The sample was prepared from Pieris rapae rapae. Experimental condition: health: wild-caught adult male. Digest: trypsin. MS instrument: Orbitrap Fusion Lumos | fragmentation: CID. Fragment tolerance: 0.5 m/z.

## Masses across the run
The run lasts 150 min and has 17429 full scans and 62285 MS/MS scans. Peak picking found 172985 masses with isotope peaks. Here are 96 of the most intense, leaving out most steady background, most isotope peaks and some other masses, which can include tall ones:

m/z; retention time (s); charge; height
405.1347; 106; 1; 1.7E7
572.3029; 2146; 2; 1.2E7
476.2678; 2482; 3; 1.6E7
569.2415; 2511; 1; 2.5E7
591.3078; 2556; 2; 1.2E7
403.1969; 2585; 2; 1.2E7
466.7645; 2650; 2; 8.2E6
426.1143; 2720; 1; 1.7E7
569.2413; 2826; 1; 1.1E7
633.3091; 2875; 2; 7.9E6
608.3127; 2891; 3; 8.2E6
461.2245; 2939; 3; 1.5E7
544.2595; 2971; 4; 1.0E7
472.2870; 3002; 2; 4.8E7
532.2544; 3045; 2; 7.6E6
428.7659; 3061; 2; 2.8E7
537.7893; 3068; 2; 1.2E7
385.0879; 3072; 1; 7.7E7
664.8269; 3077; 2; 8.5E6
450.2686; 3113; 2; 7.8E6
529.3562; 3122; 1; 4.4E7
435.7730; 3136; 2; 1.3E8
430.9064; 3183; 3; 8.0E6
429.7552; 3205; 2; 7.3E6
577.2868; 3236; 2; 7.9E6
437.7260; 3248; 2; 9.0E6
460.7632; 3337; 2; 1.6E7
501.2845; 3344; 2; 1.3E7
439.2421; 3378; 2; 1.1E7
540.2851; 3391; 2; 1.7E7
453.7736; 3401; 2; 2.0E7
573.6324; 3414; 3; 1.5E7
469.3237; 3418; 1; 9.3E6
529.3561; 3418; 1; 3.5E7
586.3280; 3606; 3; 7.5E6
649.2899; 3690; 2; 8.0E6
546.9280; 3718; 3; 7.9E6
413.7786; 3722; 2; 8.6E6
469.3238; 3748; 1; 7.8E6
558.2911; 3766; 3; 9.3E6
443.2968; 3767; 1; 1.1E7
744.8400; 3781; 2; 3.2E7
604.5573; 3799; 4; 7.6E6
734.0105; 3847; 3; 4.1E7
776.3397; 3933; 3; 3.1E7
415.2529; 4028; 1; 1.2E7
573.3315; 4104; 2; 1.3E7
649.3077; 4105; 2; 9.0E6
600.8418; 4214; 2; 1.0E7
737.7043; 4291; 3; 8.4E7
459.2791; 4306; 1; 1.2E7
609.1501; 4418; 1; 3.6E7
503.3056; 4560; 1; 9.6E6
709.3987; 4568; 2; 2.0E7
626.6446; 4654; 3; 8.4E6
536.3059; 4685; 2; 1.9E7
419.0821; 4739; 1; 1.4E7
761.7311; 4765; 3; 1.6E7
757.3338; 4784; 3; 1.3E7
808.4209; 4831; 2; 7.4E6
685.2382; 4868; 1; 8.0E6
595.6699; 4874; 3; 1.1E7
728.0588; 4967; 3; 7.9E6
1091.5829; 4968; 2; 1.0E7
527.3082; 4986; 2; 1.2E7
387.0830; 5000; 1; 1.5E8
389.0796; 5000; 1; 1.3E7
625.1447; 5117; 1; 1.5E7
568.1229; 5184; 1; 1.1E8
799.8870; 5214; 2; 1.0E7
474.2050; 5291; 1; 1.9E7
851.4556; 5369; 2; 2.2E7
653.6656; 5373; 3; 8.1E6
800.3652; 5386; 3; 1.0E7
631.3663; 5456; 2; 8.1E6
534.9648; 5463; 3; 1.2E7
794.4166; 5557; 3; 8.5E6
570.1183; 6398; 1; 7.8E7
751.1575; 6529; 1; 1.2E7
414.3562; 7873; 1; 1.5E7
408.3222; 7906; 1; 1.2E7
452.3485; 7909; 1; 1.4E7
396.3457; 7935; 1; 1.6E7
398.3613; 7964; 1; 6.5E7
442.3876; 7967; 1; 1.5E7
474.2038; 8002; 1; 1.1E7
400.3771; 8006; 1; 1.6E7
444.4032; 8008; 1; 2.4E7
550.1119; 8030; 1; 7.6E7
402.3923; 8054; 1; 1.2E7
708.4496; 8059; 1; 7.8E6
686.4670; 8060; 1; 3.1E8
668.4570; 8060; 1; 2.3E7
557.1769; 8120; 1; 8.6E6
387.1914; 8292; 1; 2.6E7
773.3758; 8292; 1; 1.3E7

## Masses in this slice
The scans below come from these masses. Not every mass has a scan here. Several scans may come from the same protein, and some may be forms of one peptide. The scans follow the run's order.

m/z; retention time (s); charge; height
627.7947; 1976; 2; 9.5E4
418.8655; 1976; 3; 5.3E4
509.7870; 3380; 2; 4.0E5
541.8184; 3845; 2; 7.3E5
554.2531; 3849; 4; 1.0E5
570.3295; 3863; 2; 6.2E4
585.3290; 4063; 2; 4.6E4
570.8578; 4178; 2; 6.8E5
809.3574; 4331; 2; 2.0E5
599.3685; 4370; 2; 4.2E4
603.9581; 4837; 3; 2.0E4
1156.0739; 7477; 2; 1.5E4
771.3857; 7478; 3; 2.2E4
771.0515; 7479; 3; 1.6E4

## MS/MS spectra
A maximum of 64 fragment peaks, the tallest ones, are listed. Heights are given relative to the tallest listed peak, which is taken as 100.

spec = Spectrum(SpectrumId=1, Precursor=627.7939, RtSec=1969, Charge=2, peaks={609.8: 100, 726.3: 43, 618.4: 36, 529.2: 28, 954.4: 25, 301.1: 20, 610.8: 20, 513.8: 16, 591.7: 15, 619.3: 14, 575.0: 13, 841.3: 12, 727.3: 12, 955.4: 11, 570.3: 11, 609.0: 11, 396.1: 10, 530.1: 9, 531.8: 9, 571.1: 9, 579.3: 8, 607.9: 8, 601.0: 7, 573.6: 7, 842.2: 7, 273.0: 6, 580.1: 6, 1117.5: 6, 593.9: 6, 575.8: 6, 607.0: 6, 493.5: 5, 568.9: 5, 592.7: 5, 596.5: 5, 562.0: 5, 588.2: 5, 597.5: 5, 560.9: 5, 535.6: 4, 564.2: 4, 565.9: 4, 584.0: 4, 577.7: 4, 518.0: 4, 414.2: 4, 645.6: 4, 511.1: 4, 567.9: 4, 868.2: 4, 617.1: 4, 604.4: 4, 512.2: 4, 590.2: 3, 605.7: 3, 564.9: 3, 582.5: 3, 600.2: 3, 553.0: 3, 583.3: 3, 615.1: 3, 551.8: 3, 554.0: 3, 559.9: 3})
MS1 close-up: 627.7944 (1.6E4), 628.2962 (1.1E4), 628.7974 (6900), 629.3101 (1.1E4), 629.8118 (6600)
Likeliest peptide: HYIDPNQPDR
Confidence in the match: 75%
Not ruled out: nothing close
Ion assignments: 726.3 y6, 841.3 y7, 954.4 y8, 1117.5 y9, 301.1 b2, 414.2 b3, 529.2 b4, 868.2 b7, 396.1 b3-H2O, 511.1 b4-H2O, 618.4 precursor-H2O^2, 530.1 b4 iso1, 727.3 y6 iso1, 842.2 y7 iso1, 955.4 y8 iso1

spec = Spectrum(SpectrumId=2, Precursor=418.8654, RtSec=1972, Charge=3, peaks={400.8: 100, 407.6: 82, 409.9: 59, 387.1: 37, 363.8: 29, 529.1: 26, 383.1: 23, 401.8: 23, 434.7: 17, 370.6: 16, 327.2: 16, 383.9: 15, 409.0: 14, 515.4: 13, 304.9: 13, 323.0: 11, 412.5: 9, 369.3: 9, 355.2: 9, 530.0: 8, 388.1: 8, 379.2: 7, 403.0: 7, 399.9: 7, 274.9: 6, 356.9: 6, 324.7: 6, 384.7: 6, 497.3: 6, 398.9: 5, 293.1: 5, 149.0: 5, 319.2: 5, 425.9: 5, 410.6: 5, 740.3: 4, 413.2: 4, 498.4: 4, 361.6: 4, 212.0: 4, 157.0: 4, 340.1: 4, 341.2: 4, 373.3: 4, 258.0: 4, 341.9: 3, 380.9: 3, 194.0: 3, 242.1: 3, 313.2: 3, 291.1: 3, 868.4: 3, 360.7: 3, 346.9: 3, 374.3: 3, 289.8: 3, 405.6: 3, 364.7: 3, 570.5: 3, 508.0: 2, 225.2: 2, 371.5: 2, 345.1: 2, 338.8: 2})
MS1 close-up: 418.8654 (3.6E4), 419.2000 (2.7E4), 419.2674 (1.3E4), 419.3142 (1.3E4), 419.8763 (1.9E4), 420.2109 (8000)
Likeliest peptide: HYIDPNQPDR
Confidence in the match: 65%
Not ruled out: nothing close
Ion assignments: 387.1 y3, 515.4 y4, 363.8 y6^2, 529.1 b4, 740.3 b6, 370.6 b6^2, 868.4 b7, 434.7 b7^2, 369.3 y3-H2O, 304.9 b5-H2O^2, 388.1 y3 iso1, 530.0 b4 iso1

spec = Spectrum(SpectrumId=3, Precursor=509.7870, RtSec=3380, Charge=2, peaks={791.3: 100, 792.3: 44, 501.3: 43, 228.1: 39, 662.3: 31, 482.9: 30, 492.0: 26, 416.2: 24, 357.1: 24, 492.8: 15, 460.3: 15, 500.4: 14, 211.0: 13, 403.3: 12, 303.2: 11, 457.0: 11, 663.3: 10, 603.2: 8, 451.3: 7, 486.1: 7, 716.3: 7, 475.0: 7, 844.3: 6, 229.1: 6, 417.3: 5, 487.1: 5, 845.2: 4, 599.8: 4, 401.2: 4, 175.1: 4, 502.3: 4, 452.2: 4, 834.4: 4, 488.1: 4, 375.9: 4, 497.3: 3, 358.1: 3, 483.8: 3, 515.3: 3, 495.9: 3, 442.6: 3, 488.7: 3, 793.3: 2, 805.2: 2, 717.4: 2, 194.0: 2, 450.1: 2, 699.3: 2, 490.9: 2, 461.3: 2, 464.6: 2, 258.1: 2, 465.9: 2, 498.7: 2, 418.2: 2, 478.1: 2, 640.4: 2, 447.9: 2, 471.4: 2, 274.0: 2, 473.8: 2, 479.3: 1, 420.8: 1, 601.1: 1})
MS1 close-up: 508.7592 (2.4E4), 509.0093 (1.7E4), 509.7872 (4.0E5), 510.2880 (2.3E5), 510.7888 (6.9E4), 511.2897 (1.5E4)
Likeliest peptide: VQEFVLQR
Confidence in the match: 99%
Not ruled out: nothing close
Ion assignments: 175.1 y1, 303.2 y2, 416.2 y3, 515.3 y4, 662.3 y5, 791.3 y6, 460.3 y7^2, 228.1 b2, 357.1 b3, 603.2 b5, 716.3 b6, 844.3 b7, 211.0 b2-NH3, 486.1 b4-H2O, 699.3 b6-NH3, 358.1 b3 iso1, 417.3 y3 iso1, 663.3 y5 iso1, 717.4 b6 iso1, 792.3 y6 iso1

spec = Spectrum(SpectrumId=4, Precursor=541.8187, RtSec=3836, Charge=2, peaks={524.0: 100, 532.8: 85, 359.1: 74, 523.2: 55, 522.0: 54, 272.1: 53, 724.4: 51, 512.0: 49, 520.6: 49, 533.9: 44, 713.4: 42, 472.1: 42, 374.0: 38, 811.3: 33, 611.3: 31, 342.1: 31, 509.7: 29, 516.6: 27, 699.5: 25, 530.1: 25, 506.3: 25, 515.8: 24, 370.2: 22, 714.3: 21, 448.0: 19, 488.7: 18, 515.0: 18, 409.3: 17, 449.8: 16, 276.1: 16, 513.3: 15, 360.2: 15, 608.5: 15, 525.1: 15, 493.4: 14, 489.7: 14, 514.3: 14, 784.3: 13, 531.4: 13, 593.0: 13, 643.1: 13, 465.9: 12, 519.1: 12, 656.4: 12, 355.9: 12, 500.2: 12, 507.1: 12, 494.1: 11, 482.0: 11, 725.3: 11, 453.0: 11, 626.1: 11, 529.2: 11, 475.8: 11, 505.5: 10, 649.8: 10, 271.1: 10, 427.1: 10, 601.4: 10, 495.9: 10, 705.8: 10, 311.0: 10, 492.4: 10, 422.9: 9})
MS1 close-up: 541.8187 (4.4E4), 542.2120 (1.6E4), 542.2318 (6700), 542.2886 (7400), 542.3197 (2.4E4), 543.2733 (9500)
Likeliest peptide: GLGAAGLALSPR
Confidence in the match: 99%
Not ruled out: nothing close
Ion assignments: 272.1 y2, 359.1 y3, 472.1 y4, 656.4 y6, 713.4 y7, 370.2 b5, 427.1 b6, 611.3 b8, 724.4 b9, 811.3 b10, 271.1 a4, 342.1 a5 or y3-NH3, 532.8 precursor-H2O^2, 360.2 y3 iso1, 714.3 y7 iso1, 725.3 b9 iso1

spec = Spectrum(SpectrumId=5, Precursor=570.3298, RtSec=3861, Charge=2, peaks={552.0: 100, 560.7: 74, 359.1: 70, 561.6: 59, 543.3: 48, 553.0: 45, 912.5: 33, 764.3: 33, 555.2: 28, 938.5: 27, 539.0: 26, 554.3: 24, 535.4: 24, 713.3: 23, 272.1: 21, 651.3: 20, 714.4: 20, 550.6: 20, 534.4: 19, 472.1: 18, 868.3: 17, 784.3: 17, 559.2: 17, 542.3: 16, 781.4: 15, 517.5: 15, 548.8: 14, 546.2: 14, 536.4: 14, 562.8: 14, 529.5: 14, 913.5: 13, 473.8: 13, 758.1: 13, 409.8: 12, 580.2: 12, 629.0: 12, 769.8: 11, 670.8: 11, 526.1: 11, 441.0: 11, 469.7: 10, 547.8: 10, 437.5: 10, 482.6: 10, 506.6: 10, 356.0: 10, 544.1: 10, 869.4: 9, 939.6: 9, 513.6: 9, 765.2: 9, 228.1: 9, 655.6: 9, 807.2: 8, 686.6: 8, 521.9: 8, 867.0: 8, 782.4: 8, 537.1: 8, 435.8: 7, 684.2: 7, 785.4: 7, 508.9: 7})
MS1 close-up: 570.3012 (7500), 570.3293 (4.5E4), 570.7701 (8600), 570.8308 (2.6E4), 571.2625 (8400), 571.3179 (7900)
Compared with scan 4, this peptide measures about 57.02 Da heavier. The peaks in common include scan 4's y2, y3, y4 and y7. Shifted by that mass: that scan's b9 to 781.4, b10 to 868.3.
Likeliest peptide: [Carbamidomethyl]-GLGAAGLALSPR
Confidence in the match: 75%
Not ruled out: nothing close
Ion assignments: 272.1 y2, 359.1 y3, 472.1 y4, 543.3 y5, 713.3 y7, 784.3 y8, 912.5 y10, 228.1 b2, 356.0 b4, 781.4 b9, 868.3 b10, 782.4 b9 iso1, 785.4 y8 iso1, 869.4 b10 iso1, 913.5 y10 iso1

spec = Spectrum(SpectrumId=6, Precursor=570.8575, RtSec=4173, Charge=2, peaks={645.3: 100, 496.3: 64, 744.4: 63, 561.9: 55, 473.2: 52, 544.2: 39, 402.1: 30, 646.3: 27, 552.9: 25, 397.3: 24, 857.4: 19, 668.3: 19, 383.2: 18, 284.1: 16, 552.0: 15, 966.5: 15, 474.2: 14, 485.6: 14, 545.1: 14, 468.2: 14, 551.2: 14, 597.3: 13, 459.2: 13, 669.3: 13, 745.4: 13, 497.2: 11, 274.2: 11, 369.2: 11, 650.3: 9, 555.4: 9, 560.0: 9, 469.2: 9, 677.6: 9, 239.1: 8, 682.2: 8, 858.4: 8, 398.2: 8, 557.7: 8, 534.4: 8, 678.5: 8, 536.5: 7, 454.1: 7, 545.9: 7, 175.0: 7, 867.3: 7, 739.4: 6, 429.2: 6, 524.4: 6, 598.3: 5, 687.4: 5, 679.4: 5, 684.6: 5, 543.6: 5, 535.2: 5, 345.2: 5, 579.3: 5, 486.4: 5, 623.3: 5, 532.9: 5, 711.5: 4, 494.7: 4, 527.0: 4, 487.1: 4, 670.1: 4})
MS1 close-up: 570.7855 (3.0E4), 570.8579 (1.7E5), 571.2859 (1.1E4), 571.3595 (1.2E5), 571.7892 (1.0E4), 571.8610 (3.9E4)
Likeliest peptide: LGILVTAAQVR
Confidence in the match: 99%
Not ruled out: nothing close
Ion assignments: 175.0 y1, 274.2 y2, 402.1 y3, 473.2 y4, 544.2 y5, 645.3 y6, 744.4 y7, 857.4 y8, 429.2 y8^2, 485.6 y9^2, 284.1 b3, 397.3 b4, 496.3 b5, 597.3 b6, 668.3 b7, 739.4 b8, 867.3 b9, 966.5 b10, 579.3 b6-H2O, 650.3 b7-H2O, 369.2 a4, 468.2 a5, 561.9 precursor-H2O^2, 398.2 b4 iso1, 474.2 y4 iso1, 497.2 b5 iso1, 545.1 y5 iso1, 598.3 b6 iso1, 646.3 y6 iso1, 745.4 y7 iso1, 858.4 y8 iso1

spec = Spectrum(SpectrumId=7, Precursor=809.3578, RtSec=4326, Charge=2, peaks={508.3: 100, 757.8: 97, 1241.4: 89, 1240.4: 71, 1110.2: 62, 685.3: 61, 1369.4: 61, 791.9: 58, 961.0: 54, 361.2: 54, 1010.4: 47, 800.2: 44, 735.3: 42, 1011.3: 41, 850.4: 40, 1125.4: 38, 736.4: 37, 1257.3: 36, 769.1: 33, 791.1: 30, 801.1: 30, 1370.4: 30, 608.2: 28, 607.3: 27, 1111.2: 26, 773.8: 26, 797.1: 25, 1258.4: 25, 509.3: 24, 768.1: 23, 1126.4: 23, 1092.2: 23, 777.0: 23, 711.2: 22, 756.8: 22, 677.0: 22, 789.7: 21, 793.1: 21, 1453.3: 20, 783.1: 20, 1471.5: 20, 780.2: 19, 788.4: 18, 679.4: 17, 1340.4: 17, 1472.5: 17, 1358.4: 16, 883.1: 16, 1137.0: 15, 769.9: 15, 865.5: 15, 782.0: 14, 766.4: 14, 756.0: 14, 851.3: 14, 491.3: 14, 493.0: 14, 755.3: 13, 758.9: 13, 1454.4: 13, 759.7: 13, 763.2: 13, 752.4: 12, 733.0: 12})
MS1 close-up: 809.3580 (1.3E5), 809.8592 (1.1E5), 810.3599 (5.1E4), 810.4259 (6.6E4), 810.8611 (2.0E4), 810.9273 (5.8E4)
Likeliest peptide: TFEDDC[Carbamidomethyl]DQVFTIK
Confidence in the match: 99%
Not ruled out: nothing close
Ion assignments: 361.2 y3, 508.3 y4, 607.3 y5, 735.3 y6, 850.4 y7, 1010.4 y8, 1125.4 y9, 1240.4 y10, 1369.4 y11, 685.3 y11^2, 493.0 b4, 608.2 b5, 768.1 b6, 883.1 b7, 1110.2 b9, 1257.3 b10, 1358.4 b11, 1471.5 b12, 1092.2 b9-H2O, 1340.4 b11-H2O, 800.2 precursor-H2O^2, 509.3 y4 iso1, 851.3 y7 iso1, 1111.2 b9 iso1, 1126.4 y9 iso1, 1258.4 b10 iso1, 1370.4 y11 iso1, 1472.5 b12 iso1

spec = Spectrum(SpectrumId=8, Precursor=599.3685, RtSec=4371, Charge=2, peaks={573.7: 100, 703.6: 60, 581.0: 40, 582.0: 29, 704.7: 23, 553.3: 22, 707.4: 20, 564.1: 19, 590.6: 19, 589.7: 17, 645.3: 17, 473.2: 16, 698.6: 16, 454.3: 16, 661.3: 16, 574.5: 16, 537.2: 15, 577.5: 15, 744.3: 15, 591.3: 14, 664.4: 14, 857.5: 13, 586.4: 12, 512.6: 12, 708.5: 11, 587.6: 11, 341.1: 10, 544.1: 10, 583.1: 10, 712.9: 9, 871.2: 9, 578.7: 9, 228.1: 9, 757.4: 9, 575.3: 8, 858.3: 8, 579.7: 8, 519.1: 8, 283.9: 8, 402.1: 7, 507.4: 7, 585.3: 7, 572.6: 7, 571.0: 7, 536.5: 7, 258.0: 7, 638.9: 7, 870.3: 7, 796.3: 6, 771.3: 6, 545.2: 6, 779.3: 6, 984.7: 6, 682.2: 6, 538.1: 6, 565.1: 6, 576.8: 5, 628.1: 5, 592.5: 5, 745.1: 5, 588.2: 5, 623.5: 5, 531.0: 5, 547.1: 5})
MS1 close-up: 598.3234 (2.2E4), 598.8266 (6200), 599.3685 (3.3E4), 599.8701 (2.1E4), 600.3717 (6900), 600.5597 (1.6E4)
Compared with scan 6, the neutral mass is about 57.02 Da heavier. Shared peaks include scan 6's y3, y4, y6, y7 and y8. Shifted by that mass: that scan's b3 to 341.1, b4 to 454.3, b5 to 553.3.
Likeliest peptide: [Carbamidomethyl]-LGILVTAAQVR
Confidence in the match: 65%
Not ruled out: nothing close
Ion assignments: 402.1 y3, 473.2 y4, 645.3 y6, 744.3 y7, 857.5 y8, 228.1 b2, 341.1 b3, 454.3 b4, 553.3 b5, 707.4 b7-H2O, 590.6 precursor-H2O^2, 708.5 b7-H2O iso1, 745.1 y7 iso1, 858.3 y8 iso1

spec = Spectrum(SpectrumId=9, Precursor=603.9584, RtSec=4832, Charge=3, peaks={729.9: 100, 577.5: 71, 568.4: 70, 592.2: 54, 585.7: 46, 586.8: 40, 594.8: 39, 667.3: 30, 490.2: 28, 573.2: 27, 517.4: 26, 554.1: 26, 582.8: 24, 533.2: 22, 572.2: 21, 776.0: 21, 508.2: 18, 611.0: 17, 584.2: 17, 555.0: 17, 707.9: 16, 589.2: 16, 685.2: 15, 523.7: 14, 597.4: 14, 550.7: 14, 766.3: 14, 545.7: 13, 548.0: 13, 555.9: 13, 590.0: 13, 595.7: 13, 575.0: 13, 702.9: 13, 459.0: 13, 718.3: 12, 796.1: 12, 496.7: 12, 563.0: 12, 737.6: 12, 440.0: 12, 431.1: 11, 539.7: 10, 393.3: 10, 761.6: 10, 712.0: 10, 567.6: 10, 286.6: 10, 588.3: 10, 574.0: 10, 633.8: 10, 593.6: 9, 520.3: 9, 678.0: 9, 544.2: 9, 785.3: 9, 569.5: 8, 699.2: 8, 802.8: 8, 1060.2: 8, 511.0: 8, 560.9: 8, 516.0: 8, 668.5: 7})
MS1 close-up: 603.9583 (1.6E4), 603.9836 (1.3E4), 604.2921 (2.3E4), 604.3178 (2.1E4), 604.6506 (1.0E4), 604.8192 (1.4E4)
Likeliest peptide: EMDTLIEVFC[Carbamidomethyl]SPGRR
Confidence in the match: 90%
Not ruled out: nothing close
Ion assignments: 667.3 y11^2, 560.9 y14^3, 539.7 b9^2, 712.0 b12^2, 572.2 y5 or b5-H2O, 611.0 y10^2 or b10-H2O^2

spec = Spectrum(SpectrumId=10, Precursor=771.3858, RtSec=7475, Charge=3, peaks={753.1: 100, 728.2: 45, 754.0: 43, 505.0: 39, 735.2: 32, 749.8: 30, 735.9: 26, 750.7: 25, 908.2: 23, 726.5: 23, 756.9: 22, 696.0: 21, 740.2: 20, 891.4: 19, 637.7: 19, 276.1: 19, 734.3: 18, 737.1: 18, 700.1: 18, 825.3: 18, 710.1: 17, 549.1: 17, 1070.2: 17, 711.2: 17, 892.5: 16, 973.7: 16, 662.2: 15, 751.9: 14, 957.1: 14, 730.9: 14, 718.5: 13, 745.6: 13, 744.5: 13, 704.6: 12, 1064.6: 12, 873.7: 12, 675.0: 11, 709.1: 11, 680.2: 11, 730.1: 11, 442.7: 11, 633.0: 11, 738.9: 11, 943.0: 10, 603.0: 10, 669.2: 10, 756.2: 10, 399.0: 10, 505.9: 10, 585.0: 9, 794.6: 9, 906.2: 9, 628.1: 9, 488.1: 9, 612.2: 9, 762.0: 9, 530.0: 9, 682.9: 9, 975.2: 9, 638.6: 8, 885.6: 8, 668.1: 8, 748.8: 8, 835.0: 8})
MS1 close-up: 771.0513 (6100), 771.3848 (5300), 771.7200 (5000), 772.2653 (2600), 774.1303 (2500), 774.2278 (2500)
Likeliest peptide: ALDVMGFGAILSDLDMLC[Carbamidomethyl]ITR isolated at M+1
Confidence in the match: 75%
Not ruled out: nothing close
Ion assignments: 276.1 y2, 549.1 y4, 662.2 y5, 908.2 y7, 612.2 y10^2, 957.1 y17^2, 399.0 b4, 530.0 b5, 734.3 b7, 488.1 b10^2, 825.3 b16^2

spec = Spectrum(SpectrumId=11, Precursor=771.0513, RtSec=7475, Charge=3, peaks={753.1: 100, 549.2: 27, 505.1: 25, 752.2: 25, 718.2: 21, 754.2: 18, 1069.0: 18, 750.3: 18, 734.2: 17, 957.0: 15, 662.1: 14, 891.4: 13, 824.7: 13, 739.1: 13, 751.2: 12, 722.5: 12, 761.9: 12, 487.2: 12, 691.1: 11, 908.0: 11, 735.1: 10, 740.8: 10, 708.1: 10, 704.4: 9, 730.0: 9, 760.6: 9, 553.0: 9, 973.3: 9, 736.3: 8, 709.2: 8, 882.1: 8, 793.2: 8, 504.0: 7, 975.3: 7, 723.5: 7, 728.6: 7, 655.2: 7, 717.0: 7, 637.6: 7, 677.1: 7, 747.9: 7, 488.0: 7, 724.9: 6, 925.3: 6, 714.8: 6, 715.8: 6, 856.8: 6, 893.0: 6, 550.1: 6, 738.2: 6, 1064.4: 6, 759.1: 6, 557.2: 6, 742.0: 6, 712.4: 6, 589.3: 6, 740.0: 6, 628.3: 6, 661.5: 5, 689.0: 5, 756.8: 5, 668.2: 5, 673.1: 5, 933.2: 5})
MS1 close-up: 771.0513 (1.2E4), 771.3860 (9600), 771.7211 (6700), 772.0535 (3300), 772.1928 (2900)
Likeliest peptide: ALDVMGFGAILSDLDMLC[Carbamidomethyl]ITR
Confidence in the match: 99%
Not ruled out: nothing close
Ion assignments: 549.2 y4, 662.1 y5, 793.2 y6, 760.6 y13^2, 891.4 y16^2, 957.0 y17^2, 734.2 b7, 975.3 b10, 1069.0 b20^2, 550.1 y4 iso1, 735.1 b7 iso1

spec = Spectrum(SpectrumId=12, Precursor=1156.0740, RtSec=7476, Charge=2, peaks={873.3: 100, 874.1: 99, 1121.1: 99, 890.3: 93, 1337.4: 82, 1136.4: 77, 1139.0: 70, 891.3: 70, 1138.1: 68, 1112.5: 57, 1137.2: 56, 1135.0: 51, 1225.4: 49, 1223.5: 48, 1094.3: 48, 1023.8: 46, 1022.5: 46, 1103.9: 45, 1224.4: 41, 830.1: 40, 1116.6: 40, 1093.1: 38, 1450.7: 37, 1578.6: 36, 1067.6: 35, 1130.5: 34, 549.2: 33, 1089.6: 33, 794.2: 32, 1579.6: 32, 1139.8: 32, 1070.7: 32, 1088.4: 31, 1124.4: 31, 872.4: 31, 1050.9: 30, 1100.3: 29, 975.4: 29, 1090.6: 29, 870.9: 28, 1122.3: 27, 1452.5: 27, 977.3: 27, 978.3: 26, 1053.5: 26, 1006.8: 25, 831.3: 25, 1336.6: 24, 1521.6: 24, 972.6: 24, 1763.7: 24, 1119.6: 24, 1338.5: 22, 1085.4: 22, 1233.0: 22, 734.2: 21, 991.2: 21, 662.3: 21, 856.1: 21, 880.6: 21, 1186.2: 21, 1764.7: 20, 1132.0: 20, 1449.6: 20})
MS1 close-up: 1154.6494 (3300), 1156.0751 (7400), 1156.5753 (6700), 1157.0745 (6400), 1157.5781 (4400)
The same neutral mass as scan 11, in a different charge state and at about the same time. Recurring here: that scan's b7, b10, y4 and y5.
Likeliest peptide: ALDVMGFGAILSDLDMLC[Carbamidomethyl]ITR
Confidence in the match: 90%
Not ruled out: nothing close
Ion assignments: 549.2 y4, 662.3 y5, 1136.4 y9, 1223.5 y10, 1336.6 y11, 1449.6 y12, 1006.8 y18^2, 734.2 b7, 975.4 b10, 1088.4 b11, 1119.6 y9-NH3, 1224.4 y10 iso1

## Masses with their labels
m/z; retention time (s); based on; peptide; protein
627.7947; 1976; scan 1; HYIDPNQPDR (uncertain); EF-hand domain-containing protein (A0A821Q344), if the peptide is right
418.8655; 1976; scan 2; HYIDPNQPDR (uncertain); EF-hand domain-containing protein (A0A821Q344), if the peptide is right
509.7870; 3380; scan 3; VQEFVLQR; EF-hand domain-containing protein (A0A821Q344)
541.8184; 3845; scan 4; GLGAAGLALSPR; EF-hand domain-containing protein (A0A821Q344)
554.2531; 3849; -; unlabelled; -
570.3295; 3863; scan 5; [Carbamidomethyl]-GLGAAGLALSPR (uncertain); EF-hand domain-containing protein (A0A821Q344), if the peptide is right
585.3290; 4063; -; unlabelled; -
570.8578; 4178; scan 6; LGILVTAAQVR; EF-hand domain-containing protein (A0A821Q344)
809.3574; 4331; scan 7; TFEDDC[Carbamidomethyl]DQVFTIK; EF-hand domain-containing protein (A0A821Q344)
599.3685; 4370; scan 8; [Carbamidomethyl]-LGILVTAAQVR (uncertain); EF-hand domain-containing protein (A0A821Q344), if the peptide is right
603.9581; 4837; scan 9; EMDTLIEVFC[Carbamidomethyl]SPGRR; EF-hand domain-containing protein (A0A821Q344)
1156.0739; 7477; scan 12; ALDVMGFGAILSDLDMLC[Carbamidomethyl]ITR; EF-hand domain-containing protein (A0A821Q344)
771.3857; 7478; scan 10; ALDVMGFGAILSDLDMLC[Carbamidomethyl]ITR isolated at M+1 (uncertain); EF-hand domain-containing protein (A0A821Q344), if the peptide is right
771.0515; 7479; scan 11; ALDVMGFGAILSDLDMLC[Carbamidomethyl]ITR; EF-hand domain-containing protein (A0A821Q344)

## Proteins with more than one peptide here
- Scans 3, 4, 6, 7, 9, 11 and 12: 6 peptides of EF-hand domain-containing protein (PMACD_LOCUS4461, A0A821Q344, Pieris macdunnoughi). These scans cover residues 276-283, 310-330, 345-357, 442-452 and 546-572 of its 715 residues. Scans 1, 2, 5, 8 and 10 may belong here too.